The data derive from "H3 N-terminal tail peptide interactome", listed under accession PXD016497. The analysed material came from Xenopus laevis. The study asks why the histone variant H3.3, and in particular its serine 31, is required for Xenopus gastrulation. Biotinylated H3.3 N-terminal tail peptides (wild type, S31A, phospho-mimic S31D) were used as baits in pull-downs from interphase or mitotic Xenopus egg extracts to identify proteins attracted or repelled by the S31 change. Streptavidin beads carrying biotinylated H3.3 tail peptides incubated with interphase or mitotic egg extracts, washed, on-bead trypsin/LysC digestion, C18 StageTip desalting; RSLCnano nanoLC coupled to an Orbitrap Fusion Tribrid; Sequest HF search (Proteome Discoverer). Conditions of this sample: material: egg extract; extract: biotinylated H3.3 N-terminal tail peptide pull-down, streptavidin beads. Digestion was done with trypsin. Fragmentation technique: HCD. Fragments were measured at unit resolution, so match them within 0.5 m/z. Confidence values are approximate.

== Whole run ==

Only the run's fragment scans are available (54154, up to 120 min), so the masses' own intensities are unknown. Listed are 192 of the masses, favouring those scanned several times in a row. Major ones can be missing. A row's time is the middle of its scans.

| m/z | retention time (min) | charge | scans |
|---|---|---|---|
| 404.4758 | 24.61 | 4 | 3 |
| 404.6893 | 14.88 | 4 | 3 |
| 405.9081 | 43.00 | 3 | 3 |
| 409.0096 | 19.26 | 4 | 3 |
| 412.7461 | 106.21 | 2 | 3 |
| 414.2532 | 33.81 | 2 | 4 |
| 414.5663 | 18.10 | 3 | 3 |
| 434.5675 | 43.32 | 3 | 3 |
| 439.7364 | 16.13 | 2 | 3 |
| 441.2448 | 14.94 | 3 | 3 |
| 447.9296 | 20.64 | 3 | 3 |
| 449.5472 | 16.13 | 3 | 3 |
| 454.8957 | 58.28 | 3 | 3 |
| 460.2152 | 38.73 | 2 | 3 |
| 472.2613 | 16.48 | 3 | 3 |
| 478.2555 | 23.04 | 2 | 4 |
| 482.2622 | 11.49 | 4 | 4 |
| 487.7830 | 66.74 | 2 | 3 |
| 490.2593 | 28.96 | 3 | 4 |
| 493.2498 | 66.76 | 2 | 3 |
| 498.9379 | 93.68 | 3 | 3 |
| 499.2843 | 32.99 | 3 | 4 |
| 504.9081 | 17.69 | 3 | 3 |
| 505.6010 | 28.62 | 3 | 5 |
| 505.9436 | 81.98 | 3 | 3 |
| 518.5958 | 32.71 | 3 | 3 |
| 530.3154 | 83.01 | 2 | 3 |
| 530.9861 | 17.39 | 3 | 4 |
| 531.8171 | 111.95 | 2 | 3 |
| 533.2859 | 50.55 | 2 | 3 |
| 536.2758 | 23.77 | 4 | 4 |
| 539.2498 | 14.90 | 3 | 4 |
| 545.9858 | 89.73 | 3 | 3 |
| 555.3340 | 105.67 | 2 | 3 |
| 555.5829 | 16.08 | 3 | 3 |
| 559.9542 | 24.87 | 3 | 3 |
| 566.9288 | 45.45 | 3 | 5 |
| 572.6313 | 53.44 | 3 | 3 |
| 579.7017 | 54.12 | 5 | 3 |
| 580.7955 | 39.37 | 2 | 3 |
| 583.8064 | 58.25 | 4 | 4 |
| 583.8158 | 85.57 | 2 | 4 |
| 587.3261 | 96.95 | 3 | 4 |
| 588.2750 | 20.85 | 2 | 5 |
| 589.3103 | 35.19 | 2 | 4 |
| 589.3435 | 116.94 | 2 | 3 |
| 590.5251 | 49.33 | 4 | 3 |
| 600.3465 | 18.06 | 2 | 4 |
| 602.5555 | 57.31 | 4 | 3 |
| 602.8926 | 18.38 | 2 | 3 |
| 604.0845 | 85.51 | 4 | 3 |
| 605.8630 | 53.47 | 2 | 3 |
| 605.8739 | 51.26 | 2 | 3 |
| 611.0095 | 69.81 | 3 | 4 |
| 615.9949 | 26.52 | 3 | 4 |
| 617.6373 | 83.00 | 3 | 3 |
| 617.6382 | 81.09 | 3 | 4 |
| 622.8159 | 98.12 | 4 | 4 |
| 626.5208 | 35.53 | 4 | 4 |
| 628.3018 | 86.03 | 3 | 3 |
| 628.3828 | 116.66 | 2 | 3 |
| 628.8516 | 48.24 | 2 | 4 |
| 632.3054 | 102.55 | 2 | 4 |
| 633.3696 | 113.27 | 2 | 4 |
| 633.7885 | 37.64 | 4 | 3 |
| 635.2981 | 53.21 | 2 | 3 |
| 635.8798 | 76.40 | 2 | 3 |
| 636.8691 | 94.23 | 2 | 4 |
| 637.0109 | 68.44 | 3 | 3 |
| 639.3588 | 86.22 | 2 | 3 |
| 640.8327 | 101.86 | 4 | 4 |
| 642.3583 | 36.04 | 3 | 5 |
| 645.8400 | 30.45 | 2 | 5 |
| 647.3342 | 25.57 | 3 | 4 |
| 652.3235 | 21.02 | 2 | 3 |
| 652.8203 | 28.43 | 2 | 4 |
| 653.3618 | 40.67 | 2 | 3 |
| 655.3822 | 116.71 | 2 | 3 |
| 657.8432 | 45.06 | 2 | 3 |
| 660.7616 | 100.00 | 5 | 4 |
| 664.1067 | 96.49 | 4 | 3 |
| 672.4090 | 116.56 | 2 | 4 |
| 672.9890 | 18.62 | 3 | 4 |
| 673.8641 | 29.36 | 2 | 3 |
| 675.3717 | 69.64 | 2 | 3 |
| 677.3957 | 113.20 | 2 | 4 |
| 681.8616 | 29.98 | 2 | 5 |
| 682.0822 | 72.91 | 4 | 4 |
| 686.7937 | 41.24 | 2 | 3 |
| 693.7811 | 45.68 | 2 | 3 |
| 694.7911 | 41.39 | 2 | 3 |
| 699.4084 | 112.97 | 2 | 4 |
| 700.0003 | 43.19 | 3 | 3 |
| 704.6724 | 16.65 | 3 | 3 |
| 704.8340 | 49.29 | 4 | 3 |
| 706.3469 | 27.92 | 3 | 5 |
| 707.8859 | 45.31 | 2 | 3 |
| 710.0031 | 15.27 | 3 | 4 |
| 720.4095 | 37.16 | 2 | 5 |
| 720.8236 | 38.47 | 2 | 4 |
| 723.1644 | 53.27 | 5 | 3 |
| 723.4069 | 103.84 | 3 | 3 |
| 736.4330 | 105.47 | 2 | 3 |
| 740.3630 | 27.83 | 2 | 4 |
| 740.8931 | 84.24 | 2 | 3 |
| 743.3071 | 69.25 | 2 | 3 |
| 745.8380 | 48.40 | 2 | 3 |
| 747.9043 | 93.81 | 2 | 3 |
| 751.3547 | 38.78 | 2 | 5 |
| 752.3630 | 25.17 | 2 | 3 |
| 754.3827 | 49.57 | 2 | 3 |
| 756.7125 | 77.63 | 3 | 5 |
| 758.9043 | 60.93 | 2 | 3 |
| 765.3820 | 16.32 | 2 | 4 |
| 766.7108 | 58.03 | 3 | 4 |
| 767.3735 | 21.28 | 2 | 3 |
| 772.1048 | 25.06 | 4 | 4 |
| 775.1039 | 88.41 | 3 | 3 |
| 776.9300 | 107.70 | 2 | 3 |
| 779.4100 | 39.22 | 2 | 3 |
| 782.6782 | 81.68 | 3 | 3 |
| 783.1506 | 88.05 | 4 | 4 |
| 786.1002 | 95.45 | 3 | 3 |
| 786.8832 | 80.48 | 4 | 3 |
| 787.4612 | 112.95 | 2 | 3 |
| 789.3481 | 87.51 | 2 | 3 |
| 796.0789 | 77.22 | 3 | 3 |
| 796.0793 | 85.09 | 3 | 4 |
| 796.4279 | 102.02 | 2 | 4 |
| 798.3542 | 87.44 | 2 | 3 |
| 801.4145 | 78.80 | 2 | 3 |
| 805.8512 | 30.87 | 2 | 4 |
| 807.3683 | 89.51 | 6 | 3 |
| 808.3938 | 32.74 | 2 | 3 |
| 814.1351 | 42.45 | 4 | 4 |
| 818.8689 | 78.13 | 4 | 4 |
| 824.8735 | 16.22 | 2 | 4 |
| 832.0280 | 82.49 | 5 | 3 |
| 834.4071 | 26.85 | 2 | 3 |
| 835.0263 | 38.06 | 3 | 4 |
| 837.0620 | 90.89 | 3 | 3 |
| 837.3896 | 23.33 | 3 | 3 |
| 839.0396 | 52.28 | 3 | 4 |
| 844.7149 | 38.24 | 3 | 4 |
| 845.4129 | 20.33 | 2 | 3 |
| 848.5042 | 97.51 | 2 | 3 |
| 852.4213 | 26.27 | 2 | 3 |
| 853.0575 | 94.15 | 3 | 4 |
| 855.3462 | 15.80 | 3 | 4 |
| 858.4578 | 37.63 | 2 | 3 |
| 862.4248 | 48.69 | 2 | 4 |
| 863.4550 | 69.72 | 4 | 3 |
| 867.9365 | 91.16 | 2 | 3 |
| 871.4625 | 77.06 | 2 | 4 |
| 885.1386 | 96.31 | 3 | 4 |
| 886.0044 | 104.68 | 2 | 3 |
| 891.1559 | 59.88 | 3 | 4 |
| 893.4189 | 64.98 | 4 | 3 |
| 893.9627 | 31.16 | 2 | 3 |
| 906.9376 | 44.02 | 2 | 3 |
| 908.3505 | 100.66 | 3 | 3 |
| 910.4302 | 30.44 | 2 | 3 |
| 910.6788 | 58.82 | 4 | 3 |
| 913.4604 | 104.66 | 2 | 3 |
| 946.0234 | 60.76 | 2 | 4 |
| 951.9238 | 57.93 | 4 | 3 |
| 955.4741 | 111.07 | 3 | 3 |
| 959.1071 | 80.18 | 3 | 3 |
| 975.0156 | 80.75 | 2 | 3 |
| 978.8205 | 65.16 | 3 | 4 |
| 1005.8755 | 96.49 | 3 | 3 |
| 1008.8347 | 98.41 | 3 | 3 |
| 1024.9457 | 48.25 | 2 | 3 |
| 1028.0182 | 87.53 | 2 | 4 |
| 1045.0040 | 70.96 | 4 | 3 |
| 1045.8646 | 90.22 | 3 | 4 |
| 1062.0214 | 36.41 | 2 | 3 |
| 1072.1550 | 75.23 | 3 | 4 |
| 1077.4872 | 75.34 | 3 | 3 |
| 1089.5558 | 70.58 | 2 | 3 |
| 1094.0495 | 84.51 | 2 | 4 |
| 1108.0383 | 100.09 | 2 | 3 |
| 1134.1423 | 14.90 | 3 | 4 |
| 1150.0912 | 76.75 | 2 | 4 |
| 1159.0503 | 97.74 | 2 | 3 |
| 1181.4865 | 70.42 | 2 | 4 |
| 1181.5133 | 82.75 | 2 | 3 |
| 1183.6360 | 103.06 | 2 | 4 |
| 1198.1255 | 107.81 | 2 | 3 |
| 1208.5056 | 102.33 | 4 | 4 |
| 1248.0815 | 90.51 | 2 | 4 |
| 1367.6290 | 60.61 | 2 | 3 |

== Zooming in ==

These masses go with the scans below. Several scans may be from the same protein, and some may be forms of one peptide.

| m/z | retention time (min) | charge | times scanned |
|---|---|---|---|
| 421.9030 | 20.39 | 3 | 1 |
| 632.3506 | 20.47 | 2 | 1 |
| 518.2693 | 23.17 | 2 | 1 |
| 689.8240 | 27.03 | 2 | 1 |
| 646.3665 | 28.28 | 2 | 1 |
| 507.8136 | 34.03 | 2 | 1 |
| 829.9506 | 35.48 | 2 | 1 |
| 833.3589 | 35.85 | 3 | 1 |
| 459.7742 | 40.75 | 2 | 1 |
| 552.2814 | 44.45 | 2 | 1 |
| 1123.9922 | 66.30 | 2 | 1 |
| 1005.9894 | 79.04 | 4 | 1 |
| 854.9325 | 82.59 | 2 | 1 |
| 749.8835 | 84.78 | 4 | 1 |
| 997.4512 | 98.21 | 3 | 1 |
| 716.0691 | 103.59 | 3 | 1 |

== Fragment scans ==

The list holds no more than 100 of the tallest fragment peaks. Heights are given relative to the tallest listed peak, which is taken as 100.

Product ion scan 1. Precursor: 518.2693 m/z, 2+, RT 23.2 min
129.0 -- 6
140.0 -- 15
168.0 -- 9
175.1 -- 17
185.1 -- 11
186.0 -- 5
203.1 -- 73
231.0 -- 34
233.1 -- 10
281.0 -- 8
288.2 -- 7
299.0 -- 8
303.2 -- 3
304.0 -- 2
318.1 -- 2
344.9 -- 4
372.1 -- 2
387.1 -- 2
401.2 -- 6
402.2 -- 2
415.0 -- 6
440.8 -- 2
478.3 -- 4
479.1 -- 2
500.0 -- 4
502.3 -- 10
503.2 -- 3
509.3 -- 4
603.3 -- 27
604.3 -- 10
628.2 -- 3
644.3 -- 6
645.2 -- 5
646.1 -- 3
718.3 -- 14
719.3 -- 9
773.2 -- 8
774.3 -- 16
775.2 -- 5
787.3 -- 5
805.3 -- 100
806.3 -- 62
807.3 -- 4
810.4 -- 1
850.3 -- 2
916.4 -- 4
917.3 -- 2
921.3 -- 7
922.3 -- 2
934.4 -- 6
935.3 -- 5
Assigned peaks: y1 = 175.1 | a2 = 203.1 | b2 = 231.0 | y2 = 288.2 | b3 = 318.1 | y3 = 401.2 | y3 M+1 = 402.2 | b4-H2O = 415.0 | y4 = 502.3 | y4 M+1 = 503.2 | precursor-H2O²⁺ = 509.3 | y5 = 603.3 | y5 M+1 = 604.3 | y6 = 718.3 | y7-H2O = 787.3 | y7 = 805.3 | y7 M+1 = 806.3 | y8-H2O = 916.4 | y8 = 934.4
Potential peptides:
#1 TESDTTLIR: 99%

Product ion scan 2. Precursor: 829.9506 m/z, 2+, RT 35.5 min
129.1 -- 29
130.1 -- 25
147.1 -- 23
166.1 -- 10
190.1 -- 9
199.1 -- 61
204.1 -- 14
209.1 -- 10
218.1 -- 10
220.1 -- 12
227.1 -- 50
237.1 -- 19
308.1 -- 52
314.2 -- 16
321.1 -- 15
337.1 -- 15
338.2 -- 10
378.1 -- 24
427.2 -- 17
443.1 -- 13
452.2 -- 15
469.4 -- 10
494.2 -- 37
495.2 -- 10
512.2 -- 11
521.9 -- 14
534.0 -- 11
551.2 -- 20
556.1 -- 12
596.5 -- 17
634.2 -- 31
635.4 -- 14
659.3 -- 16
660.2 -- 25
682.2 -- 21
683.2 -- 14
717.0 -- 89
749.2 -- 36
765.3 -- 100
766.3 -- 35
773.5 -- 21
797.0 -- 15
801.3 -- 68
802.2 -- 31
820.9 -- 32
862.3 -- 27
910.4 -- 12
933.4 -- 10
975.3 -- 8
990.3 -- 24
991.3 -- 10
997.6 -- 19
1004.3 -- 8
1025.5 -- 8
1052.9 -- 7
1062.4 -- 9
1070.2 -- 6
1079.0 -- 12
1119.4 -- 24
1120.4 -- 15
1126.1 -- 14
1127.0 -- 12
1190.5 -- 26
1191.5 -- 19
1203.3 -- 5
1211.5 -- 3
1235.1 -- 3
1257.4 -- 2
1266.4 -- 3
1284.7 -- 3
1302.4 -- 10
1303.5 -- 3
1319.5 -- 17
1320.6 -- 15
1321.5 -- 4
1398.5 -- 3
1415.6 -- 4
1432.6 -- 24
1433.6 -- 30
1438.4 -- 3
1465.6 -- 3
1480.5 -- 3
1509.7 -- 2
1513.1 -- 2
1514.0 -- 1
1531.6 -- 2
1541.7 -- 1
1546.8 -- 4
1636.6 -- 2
Assigned peaks: y1-H2O = 129.1 | y1 = 147.1 | a2 = 199.1 | y2 = 204.1 | b2-H2O = 209.1 | b2 = 227.1 | y3-H2O = 314.2 | b4 = 469.4 | a5 = 512.2 | y7 = 634.2 | y7 M+1 = 635.4 | y13²⁺ = 660.2 | y14²⁺ = 717.0 | y8 = 749.2 | y15²⁺ = 773.5 | precursor-H2O²⁺ = 820.9 | y9 = 862.3 | b8 = 910.4 | y10 = 990.3 | y10 M+1 = 991.3 | b9 = 1025.5 | y11 = 1119.4 | y11 M+1 = 1120.4 | y12 = 1190.5 | y12 M+1 = 1191.5 | y13 = 1319.5 | y13 M+1 = 1320.6 | y14-NH3 = 1415.6 | y14 = 1432.6
Potential peptides:
#1 IILEAEKIDGGSTQGK: 99%

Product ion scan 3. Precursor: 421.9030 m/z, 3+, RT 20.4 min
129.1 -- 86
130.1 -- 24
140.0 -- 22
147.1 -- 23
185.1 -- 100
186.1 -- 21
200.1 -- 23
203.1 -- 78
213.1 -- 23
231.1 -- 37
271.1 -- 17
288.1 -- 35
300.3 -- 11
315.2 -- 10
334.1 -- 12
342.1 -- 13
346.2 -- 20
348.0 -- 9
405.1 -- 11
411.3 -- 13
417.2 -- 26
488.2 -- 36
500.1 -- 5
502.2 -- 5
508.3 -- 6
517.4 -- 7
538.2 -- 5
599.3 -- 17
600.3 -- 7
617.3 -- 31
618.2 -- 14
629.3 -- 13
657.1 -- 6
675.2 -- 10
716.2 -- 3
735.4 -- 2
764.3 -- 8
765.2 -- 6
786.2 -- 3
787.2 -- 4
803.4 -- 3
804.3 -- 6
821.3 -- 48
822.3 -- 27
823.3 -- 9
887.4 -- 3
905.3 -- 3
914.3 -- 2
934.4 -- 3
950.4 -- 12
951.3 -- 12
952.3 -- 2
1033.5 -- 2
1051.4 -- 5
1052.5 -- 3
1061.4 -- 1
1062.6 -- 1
Assigned peaks: y1-H2O = 129.1 | y1 = 147.1 | a2 = 185.1 | y2-H2O = 200.1 | b2 = 213.1 | y6-H2O²⁺ = 300.3 | b6-H2O²⁺ = 315.2 | y3 = 346.2 | y8²⁺ = 411.3 | y4 = 417.2 | y5 = 488.2 | b5 = 500.1 | y10-H2O²⁺ = 517.4 | y6-H2O = 599.3 | y6 = 617.3 | y6 M+1 = 618.2 | b6-H2O = 629.3 | y7 = 764.3 | y8-H2O = 803.4 | y8-NH3 = 804.3 | y8 = 821.3 | y8 M+1 = 822.3 | y9 = 950.4 | y10 = 1051.4 | y10 M+1 = 1052.5
Potential peptides:
#1 IVTEGFEAAKAK: 99%

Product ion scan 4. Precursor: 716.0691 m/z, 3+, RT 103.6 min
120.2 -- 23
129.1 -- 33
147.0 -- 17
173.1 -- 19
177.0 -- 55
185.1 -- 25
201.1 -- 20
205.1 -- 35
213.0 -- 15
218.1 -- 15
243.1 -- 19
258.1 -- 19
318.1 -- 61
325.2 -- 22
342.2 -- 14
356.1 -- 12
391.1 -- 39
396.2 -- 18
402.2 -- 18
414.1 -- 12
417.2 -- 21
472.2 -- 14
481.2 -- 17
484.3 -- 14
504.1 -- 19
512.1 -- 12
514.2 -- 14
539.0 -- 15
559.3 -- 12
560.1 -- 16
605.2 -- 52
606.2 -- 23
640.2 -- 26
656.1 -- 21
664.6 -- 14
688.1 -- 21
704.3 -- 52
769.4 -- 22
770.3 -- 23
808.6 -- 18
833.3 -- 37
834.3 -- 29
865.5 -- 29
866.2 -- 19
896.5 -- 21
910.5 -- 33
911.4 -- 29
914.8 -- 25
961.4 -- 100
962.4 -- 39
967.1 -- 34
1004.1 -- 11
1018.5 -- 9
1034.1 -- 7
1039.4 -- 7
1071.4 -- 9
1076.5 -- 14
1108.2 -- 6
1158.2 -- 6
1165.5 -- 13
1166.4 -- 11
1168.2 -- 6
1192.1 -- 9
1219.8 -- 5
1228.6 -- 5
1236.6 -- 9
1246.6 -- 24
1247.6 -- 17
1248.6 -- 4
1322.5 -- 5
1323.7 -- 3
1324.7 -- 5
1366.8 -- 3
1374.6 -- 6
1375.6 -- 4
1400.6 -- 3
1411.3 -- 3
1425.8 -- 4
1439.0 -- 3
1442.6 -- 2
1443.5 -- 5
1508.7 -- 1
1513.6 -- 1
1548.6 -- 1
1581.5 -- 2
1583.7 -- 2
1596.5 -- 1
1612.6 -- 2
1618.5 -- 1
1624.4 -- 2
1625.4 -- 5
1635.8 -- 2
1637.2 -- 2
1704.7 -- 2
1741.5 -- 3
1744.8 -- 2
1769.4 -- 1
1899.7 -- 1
Assigned peaks: immonium F = 120.2 | y1-H2O = 129.1 | y1 = 147.0 | a2 = 177.0 | y2-NH3 = 201.1 | b2 = 205.1 | y2 = 218.1 | b3 = 318.1 | y4 = 402.2 | b4 = 417.2 | y9²⁺ = 481.2 | b5-H2O = 512.1 | y10²⁺ = 539.0 | y13²⁺ = 688.1 | y16²⁺ = 865.5 | y17²⁺ = 914.8 | y9 = 961.4 | y9 M+1 = 962.4 | y10 = 1076.5 | y12-H2O = 1228.6 | y12 = 1246.6 | y12 M+1 = 1247.6 | y13 = 1374.6 | y13 M+1 = 1375.6 | b16 = 1744.8
Potential peptides:
#1 GFIVLNQKGIDPFSLDALAK: 50%
#2 GFIVINQKGIDPFSLDALAK: 50%

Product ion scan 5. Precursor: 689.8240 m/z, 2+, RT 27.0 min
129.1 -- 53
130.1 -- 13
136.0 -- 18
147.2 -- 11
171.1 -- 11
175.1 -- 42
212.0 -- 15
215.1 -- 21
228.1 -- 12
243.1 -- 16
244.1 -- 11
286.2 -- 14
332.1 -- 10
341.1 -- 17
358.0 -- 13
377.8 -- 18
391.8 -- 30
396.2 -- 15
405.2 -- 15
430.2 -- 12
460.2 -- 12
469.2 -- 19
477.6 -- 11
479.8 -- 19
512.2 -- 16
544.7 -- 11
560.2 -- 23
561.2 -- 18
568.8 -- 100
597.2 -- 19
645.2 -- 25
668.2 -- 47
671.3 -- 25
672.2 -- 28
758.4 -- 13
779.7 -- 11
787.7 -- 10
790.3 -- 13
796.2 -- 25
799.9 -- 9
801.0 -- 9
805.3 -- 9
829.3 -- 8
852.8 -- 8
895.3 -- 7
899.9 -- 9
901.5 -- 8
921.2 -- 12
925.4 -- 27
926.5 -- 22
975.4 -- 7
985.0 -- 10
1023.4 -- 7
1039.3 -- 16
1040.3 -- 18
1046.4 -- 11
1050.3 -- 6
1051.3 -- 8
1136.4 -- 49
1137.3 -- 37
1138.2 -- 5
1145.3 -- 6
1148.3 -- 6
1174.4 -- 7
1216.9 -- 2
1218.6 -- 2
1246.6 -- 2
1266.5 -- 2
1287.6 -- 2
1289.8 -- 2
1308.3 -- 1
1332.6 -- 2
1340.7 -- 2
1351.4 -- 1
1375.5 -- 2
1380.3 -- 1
Assigned peaks: immonium Y = 136.0 | y1 = 175.1 | a2 = 215.1 | b2 = 243.1 | y3 = 469.2 | y9²⁺ = 568.8 | y4 = 597.2 | y5 = 668.2 | y6 = 796.2 | y7 = 925.4 | b9-H2O = 1023.4 | y8 = 1039.3 | y9 = 1136.4 | y9 M+1 = 1137.3
Potential peptides:
#1 LEPNEQAQMYR: 99%

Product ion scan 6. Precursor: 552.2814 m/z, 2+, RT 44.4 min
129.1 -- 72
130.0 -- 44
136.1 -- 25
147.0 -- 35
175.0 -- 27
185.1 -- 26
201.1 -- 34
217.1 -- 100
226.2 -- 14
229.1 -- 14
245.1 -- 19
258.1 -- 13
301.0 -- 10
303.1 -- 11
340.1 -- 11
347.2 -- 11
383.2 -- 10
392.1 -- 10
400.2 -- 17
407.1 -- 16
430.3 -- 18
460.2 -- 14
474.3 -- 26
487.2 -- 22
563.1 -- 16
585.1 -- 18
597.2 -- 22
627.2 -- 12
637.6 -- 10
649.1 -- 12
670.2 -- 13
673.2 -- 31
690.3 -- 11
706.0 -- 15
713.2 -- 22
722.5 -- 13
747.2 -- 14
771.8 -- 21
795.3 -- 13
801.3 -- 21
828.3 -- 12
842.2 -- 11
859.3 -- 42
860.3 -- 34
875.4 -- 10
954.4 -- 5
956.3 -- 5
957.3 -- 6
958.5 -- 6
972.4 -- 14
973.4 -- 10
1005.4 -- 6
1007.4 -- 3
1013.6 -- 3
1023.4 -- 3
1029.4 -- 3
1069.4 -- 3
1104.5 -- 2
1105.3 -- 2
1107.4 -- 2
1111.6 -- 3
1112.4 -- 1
Assigned peaks: y1-H2O = 129.1 | y1 = 147.0 | a2 = 217.1 | b2 = 245.1 | y2-H2O = 258.1 | y3 = 347.2 | b3 = 392.1 | y7²⁺ = 430.3 | y4 = 460.2 | y5 = 597.2 | b7 = 828.3 | y7-NH3 = 842.2 | y7 = 859.3 | y8-H2O = 954.4 | b8 = 957.3 | y8 = 972.4 | y8 M+1 = 973.4
Potential peptides:
#1 MLFDHLAEK: 99%

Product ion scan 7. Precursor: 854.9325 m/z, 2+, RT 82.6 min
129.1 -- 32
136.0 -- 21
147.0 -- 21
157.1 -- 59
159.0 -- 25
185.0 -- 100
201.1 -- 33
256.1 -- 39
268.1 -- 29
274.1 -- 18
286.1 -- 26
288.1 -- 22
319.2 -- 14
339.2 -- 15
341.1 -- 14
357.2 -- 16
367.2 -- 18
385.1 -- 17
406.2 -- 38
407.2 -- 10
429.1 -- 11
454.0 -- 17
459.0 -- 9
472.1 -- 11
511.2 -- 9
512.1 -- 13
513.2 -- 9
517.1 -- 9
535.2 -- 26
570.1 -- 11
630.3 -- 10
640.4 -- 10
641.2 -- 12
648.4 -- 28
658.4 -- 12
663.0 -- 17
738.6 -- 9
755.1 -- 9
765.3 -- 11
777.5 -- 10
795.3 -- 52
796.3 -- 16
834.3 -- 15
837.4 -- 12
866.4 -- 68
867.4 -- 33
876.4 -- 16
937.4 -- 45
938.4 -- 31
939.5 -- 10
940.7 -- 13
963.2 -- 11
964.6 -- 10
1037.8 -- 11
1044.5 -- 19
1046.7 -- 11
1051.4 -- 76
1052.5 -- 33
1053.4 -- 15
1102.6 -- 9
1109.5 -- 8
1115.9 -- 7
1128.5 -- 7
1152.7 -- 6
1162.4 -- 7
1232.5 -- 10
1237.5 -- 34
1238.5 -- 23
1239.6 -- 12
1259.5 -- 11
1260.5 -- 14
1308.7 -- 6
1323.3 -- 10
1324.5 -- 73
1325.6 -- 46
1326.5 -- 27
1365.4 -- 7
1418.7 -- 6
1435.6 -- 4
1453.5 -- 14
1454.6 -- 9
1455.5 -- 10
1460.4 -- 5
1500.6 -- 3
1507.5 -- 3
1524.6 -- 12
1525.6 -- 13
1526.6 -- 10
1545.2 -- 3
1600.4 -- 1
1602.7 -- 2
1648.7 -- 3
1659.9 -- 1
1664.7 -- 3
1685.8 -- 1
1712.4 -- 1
Assigned peaks: y1-H2O = 129.1 | y1 = 147.0 | a2 = 157.1 | immonium W = 159.0 | b2 = 185.0 | y2-NH3 = 201.1 | b3 = 256.1 | y3 = 319.2 | a4 = 357.2 | b4-H2O = 367.2 | b4 = 385.1 | y4 = 406.2 | y4 M+1 = 407.2 | b5 = 472.1 | y5-H2O or y10-H2O²⁺ = 517.1 | y5 = 535.2 | a6 or y6-H2O = 630.3 | b6-NH3 = 641.2 | y6 = 648.4 | y12²⁺ = 663.0 | y7 = 795.3 | y7 M+1 = 796.3 | y8 = 866.4 | y8 M+1 = 867.4 | y9 = 937.4 | y9 M+1 = 938.4 | y10 = 1051.4 | y10 M+1 = 1052.5 | y11 = 1237.5 | y11 M+1 = 1238.5 | y12 = 1324.5 | y12 M+1 = 1325.6 | y13-H2O = 1435.6 | y13 = 1453.5 | y13 M+1 = 1454.6 | y14-NH3 = 1507.5 | y14 = 1524.6 | y14 M+1 = 1525.6
Potential peptides:
#1 ALAESWNAAFLESTAK: 99%

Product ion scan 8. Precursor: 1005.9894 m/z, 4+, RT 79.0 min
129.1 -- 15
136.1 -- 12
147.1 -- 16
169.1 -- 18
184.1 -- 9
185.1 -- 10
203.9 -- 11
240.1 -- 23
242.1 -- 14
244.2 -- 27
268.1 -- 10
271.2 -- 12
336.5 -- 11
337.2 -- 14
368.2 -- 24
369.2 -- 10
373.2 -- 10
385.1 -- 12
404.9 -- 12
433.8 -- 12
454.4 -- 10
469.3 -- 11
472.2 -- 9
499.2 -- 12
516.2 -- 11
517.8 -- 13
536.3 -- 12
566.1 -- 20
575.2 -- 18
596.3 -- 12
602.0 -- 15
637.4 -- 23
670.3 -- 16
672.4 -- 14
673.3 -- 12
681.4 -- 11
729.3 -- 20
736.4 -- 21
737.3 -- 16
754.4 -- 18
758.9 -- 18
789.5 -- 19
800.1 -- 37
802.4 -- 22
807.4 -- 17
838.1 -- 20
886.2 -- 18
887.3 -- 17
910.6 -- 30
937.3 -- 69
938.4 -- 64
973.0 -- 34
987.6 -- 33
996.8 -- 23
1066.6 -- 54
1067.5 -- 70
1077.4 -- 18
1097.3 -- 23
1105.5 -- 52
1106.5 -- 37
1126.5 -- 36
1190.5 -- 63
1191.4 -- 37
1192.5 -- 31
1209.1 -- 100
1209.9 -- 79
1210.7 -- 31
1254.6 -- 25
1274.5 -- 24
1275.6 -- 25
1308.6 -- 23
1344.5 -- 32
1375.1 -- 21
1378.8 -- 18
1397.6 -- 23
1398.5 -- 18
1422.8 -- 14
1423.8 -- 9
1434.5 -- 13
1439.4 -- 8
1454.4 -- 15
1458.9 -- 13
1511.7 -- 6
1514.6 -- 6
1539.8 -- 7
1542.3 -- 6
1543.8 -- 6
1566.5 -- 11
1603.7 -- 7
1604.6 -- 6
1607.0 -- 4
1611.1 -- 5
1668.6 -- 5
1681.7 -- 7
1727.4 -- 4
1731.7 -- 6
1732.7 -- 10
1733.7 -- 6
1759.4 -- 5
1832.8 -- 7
Assigned peaks: no assignments
Potential peptides: no reliable match

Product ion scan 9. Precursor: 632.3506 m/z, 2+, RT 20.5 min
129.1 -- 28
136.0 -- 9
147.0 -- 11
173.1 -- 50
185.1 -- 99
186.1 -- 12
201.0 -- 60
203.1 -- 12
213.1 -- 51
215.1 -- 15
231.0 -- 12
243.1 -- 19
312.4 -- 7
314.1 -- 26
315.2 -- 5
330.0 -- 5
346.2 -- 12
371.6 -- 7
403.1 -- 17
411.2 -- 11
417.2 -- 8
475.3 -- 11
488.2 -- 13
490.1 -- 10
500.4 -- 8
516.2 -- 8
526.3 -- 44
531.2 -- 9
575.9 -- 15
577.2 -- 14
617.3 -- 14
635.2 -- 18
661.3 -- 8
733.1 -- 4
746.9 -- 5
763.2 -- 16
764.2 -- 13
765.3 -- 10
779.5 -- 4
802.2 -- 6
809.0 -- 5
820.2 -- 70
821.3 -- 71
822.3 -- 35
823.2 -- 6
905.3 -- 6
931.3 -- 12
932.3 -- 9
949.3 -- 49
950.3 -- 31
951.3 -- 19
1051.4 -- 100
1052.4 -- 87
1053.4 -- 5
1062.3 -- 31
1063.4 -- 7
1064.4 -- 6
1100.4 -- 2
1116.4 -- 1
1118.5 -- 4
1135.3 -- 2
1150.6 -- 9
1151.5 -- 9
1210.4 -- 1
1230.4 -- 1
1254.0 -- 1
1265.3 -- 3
The same neutral mass as scan 3, at another charge and at about the same time. Recurring here: scan 3's y3, y4, y5, y6, y8, y8²⁺, y9 and y10.
Assigned peaks: y1 = 147.0 | a2 = 185.1 | y2-NH3 = 201.0 | b2 = 213.1 | b3 = 314.1 | y3 = 346.2 | y8²⁺ = 411.2 | y4 = 417.2 | y5 = 488.2 | y10²⁺ = 526.3 | y11²⁺ = 575.9 | y6 = 617.3 | y8 = 821.3 | y8 M+1 = 822.3 | y9 = 950.3 | y9 M+1 = 951.3 | y10 = 1051.4 | b11-NH3 = 1100.4 | y11 = 1150.6
Potential peptides:
#1 IVTEGFEAAKAK: 99%

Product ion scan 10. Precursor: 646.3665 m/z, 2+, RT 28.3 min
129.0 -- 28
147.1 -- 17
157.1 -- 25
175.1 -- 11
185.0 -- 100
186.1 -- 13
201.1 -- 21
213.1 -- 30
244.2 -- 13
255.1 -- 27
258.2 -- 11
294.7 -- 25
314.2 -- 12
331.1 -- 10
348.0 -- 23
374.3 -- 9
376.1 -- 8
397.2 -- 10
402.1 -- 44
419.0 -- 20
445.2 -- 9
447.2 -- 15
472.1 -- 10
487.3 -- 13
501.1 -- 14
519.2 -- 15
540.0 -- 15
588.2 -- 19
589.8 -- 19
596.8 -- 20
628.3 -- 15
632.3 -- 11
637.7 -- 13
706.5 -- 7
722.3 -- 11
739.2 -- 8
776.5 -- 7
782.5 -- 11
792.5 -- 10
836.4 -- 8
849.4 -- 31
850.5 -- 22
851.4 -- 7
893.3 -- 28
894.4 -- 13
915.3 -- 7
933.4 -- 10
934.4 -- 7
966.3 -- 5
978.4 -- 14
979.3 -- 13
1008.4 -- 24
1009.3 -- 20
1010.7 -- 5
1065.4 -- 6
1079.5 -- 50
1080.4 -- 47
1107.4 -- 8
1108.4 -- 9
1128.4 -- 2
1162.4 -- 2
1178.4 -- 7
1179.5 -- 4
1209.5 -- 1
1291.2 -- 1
Assigned peaks: y1-H2O = 129.0 | y1 = 147.1 | a2 = 185.0 | b2 = 213.1 | b3 = 314.2 | y3 = 374.3 | y4 = 445.2 | a5 = 472.1 | y11²⁺ = 589.8 | y6-NH3 = 628.3 | b7 = 776.5 | y7 = 792.5 | y8 = 849.4 | y9 = 978.4 | y10 = 1079.5 | y11 = 1178.4 | y11 M+1 = 1179.5
Potential peptides:
#1 IVTEGFEAAKVK: 99%

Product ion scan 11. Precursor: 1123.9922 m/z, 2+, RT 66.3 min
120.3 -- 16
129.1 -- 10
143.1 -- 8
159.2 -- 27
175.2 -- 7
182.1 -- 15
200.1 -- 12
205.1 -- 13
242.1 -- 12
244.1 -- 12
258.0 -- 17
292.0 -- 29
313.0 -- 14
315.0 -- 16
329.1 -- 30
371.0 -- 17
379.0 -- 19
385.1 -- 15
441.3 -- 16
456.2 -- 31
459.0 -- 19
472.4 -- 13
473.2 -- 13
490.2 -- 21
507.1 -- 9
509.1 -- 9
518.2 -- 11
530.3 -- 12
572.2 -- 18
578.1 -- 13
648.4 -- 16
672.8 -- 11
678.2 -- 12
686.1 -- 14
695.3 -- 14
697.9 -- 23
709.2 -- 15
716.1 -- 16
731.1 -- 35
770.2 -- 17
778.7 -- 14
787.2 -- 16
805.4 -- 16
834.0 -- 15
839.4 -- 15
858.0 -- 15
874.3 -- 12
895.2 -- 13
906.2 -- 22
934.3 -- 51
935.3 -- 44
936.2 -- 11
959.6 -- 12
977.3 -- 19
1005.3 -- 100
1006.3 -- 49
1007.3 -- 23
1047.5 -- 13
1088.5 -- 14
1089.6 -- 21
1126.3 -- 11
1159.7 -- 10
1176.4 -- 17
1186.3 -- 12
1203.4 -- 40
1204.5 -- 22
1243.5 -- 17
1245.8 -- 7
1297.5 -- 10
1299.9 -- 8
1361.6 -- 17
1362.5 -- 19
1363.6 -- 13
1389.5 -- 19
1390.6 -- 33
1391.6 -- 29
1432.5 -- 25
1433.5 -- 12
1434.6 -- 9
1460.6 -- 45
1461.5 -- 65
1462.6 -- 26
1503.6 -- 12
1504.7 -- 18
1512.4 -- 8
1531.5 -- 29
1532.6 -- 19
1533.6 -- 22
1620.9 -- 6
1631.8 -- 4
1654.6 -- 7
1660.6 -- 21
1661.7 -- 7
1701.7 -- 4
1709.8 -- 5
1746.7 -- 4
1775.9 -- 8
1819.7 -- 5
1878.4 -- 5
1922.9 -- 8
Assigned peaks: y1 = 182.1 | y2 or b3-H2O = 329.1 | y4 = 473.2 | b6-H2O = 686.1 | b12²⁺ = 695.3 | y6 = 716.1 | b13²⁺ = 731.1 | y7-NH3 = 770.2 | y7 or b7-H2O = 787.2 | b7 = 805.4 | b8 = 934.3 | a9 = 977.3 | b9 = 1005.3 | b9 M+1 = 1006.3 | b11-NH3 = 1186.3 | b11 = 1203.4 | b11 M+1 = 1204.5 | a12 = 1361.6 | b12 = 1389.5 | b13 = 1460.6 | a14 = 1503.6 | b14 = 1531.5 | b14 M+1 = 1532.6 | a16 = 1746.7
Potential peptides:
#1 MNTNSRTEAPTWAAQDSGFY: 99%

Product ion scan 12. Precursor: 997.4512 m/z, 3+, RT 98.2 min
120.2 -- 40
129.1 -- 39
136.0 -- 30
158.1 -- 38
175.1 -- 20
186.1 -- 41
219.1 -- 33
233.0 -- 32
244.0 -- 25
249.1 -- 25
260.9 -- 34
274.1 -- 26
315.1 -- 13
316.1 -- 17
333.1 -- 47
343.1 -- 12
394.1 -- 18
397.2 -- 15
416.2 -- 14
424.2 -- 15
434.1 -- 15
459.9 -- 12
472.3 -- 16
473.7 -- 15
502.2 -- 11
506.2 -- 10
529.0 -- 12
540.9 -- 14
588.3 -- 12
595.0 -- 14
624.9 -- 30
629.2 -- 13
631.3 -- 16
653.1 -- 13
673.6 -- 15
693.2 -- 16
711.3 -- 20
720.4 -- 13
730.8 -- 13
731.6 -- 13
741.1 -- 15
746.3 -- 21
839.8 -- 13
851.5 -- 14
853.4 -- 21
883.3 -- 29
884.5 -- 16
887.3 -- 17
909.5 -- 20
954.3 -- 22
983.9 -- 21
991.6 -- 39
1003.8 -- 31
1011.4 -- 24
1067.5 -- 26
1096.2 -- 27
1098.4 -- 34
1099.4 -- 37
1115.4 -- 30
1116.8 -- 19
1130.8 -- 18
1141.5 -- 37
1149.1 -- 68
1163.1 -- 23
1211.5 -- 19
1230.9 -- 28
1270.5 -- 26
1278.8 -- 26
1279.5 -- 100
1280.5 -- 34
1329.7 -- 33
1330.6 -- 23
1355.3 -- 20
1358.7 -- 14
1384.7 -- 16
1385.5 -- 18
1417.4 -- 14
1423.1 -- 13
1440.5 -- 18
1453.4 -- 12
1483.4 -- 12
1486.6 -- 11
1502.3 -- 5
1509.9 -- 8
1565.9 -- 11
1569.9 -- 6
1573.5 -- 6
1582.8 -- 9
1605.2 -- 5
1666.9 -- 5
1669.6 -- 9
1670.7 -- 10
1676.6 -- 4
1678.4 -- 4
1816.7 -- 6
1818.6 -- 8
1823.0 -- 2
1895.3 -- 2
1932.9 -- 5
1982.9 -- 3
Assigned peaks: immonium F = 120.2 | immonium Y = 136.0 | a2 = 158.1 | y1 = 175.1 | b2 = 186.1 | y2 = 274.1 | b3-H2O = 315.1 | b3-NH3 or y5²⁺ = 316.1 | b3 = 333.1 | b4-H2O = 416.2 | b4 = 434.1 | y4 = 502.2 | y8²⁺ = 506.2 | y5 = 631.3 | y12²⁺ = 720.4 | y6 = 746.3 | y7 = 883.3 | y7 M+1 = 884.5 | precursor-H2O³⁺ = 991.6 | y8 = 1011.4 | y18²⁺ = 1067.5 | y9 = 1098.4 | y19²⁺ = 1149.1 | y10 = 1211.5 | y20²⁺ = 1230.9 | y21²⁺ = 1279.5 | y22²⁺ = 1329.7 | b14 = 1666.9 | y14 = 1669.6 | y14 M+1 = 1670.7 | y15 = 1816.7
Potential peptides:
#1 NAFTPYYSDDFTEDLLSQHDEEVVR: 99%

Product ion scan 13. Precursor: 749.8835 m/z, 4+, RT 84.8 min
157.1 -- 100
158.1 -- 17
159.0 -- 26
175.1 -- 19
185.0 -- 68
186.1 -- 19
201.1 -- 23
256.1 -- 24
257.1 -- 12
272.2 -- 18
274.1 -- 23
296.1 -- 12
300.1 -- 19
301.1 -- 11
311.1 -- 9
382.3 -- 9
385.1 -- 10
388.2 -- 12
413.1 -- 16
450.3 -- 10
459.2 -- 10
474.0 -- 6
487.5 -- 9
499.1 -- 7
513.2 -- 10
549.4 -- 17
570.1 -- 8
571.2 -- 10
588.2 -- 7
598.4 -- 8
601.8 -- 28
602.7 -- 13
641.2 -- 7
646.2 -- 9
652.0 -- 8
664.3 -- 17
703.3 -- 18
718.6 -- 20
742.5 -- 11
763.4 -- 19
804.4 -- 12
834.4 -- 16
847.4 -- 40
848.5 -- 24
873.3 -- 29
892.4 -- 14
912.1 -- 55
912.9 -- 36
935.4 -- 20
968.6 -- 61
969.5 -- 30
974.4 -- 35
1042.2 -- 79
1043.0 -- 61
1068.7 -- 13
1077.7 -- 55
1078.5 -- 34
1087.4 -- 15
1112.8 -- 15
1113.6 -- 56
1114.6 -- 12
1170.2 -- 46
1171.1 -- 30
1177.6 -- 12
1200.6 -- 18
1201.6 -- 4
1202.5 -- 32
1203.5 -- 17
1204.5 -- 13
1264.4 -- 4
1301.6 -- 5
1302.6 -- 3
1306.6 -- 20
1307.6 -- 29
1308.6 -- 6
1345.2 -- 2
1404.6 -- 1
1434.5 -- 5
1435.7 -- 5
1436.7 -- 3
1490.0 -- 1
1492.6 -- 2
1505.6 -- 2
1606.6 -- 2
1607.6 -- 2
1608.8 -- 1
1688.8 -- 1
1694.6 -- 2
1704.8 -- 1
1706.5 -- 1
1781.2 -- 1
Compared with scan 7, this peptide measures about 1287.65 Da heavier. The peaks in common include scan 7's b2, b3 and b4. Moved by the same mass: that scan's y1 to 1434.5 (y12 here), y3 to 1606.6 (y14 here).
Assigned peaks: a2 = 157.1 | immonium W = 159.0 | y1 = 175.1 | b2 = 185.0 | b3 = 256.1 | y6²⁺ = 382.3 | b4 = 385.1 | y3 = 450.3 | y4 = 549.4 | b6-NH3 = 641.2 | y17³⁺ or y5-H2O = 646.2 | y5 = 664.3 | y20³⁺ = 742.5 | y6 = 763.4 | y14²⁺ = 804.4 | y7 = 834.4 | y15²⁺ = 847.4 | y16²⁺ = 912.1 | y8 = 935.4 | y17²⁺ = 968.6 | y18²⁺ = 1042.2 | y19²⁺ = 1077.7 | y20²⁺ = 1112.8 | y21²⁺ = 1170.2 | y10 = 1177.6 | y11 = 1306.6 | y12 = 1434.5 | y13 = 1505.6 | y14 = 1606.6 | y14 M+1 = 1607.6
Potential peptides:
#1 ALAESWNAAFLESTAKENQTAVDVFKR: 99%

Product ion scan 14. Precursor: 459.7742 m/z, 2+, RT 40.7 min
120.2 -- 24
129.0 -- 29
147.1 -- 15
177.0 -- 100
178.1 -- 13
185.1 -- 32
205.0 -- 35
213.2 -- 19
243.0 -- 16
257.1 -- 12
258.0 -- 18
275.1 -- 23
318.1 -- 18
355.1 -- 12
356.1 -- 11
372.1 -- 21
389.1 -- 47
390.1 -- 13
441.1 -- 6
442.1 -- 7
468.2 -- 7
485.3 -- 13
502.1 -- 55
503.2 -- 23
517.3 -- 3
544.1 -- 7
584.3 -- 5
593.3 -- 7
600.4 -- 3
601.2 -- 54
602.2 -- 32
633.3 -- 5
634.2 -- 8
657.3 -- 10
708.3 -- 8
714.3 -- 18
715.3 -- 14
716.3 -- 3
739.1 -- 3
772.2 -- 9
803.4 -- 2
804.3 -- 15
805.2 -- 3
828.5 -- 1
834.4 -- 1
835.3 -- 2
Assigned peaks: y1-H2O = 129.0 | y1 = 147.1 | a2 = 177.0 | b2 = 205.0 | y2-H2O = 257.1 | y2-NH3 = 258.0 | y2 = 275.1 | b3 = 318.1 | y3-NH3 = 372.1 | y3 = 389.1 | y3 M+1 = 390.1 | y4-NH3 = 485.3 | y4 = 502.1 | y4 M+1 = 503.2 | y5-NH3 = 584.3 | y5 = 601.2 | y6 = 714.3
Potential peptides:
#1 GFIVLNQK: 50%
#2 GFIVINQK: 50%

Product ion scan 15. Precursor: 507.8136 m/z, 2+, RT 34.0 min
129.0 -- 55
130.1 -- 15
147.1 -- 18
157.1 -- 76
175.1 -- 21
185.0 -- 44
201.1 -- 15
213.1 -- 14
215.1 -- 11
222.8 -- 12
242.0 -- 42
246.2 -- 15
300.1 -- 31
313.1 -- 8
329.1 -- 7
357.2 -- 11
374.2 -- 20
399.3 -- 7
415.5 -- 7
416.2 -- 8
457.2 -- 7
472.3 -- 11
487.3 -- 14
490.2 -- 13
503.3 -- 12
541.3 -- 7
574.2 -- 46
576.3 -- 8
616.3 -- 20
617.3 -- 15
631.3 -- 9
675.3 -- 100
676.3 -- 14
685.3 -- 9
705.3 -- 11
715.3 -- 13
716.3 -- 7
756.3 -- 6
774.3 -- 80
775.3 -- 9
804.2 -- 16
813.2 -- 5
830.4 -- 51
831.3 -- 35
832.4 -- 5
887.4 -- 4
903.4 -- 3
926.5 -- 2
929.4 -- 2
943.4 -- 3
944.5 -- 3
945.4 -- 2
Assigned peaks: y1-H2O = 129.0 | y1 = 147.1 | a2 = 157.1 | b2 = 185.0 | y2 = 246.2 | b3 = 300.1 | y3-NH3 = 357.2 | y3 = 374.2 | b4 = 399.3 | y7²⁺ = 416.2 | y8²⁺ = 472.3 | y4 = 503.3 | y5 = 616.3 | y6 = 715.3 | y6 M+1 = 716.3 | y7 = 830.4 | y7 M+1 = 831.3 | y8-NH3 = 926.5 | y8 = 943.4
Potential peptides:
#1 ALDVLEKVK: 99%

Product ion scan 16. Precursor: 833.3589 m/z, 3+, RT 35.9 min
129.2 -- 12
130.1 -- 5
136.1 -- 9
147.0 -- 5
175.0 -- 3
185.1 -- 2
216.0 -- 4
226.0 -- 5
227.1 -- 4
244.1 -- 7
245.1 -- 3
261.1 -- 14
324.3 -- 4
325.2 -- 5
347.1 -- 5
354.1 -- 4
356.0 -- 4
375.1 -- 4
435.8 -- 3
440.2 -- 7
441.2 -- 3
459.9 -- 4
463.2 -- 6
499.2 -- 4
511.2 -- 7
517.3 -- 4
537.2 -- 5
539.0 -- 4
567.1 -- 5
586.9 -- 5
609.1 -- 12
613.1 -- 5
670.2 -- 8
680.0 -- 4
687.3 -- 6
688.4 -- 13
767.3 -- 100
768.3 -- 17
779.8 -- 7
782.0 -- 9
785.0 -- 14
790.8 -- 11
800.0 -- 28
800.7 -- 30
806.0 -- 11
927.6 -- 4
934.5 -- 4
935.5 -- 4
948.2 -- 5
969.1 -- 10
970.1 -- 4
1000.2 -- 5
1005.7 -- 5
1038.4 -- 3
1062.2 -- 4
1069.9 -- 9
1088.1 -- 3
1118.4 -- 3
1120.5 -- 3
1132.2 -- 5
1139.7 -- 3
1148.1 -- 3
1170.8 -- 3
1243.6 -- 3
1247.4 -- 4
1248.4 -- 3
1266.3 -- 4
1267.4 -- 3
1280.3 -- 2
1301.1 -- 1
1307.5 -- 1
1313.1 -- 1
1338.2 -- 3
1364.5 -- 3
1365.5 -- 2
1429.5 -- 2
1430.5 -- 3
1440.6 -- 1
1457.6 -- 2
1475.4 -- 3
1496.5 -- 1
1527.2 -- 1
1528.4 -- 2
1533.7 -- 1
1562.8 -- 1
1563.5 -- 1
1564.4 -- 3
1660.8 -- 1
Assigned peaks: y1-H2O = 129.2 | y1 = 147.0 | b2 = 216.0 | y6²⁺ = 325.2 | b4 = 440.2 | y7-H2O = 688.4 | b15²⁺ = 782.0 | b23³⁺ or y23-H2O³⁺ = 785.0 | y23³⁺ = 790.8 | y9 = 935.5 | b21²⁺ = 1069.9 | b10 = 1118.4 | b22²⁺ = 1148.1
Potential peptides:
#1 QSSHFQTSQSAASESNDGGCERGK: 50%
#2 other: 50%

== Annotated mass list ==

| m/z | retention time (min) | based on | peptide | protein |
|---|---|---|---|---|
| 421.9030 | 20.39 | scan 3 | IVTEGFEAAKAK | cct6a.L |
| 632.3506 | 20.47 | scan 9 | IVTEGFEAAKAK | cct6a.L |
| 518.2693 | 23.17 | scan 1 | TESDTTLIR | cct6a.L |
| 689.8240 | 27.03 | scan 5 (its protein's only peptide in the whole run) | LEPNEQAQMYR | ap2a2.L (rests on one peptide) |
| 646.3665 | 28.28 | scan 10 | IVTEGFEAAKVK | a variant or close relative of cct6a.L |
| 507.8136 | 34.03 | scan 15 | ALDVLEKVK | a variant or close relative of cct6a.L |
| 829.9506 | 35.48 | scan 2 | IILEAEKIDGGSTQGK | rheb.S |
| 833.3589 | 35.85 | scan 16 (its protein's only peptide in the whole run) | QSSHFQTSQSAASESNDGGCERGK (uncertain) | Uncharacterized protein (A0A974CDE5), if the peptide is right (rests on one peptide) |
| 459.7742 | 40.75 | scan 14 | GFIVLNQK (I or L uncertain) | cct6a.L |
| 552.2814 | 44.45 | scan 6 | MLFDHLAEK | eif3e-a (or a close relative) |
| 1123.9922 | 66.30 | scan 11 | MNTNSRTEAPTWAAQDSGFY | eif3e-a |
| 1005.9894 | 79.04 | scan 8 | unassigned | - |
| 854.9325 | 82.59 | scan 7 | ALAESWNAAFLESTAK | rheb.S |
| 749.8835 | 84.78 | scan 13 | ALAESWNAAFLESTAKENQTAVDVFKR | rheb.S |
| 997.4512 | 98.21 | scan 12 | NAFTPYYSDDFTEDLLSQHDEEVVR | prc1.2.S |
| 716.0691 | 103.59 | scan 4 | GFIVLNQKGIDPFSLDALAK (I or L uncertain) | cct6a.L |

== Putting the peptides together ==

- Scans 1, 3, 4, 9, 10, 14 and 15: 6 peptides of T-complex protein 1 subunit zeta (cct6a.L, A0A1L8HG76) or of its close relatives.
- Scans 2, 7 and 13: 3 peptides of GTP-binding protein Rheb (rheb.S, A0A1L8FQH6). These scans cover residues 136-178 of its 184 residues.
- Scans 6 and 11: 2 peptides of Eukaryotic translation initiation factor 3 subunit E-A (eif3e-a, Q05AY2). These scans cover residues 113-121 and 427-446 of its 446 residues. 1 of the peptides could also come from a close relative.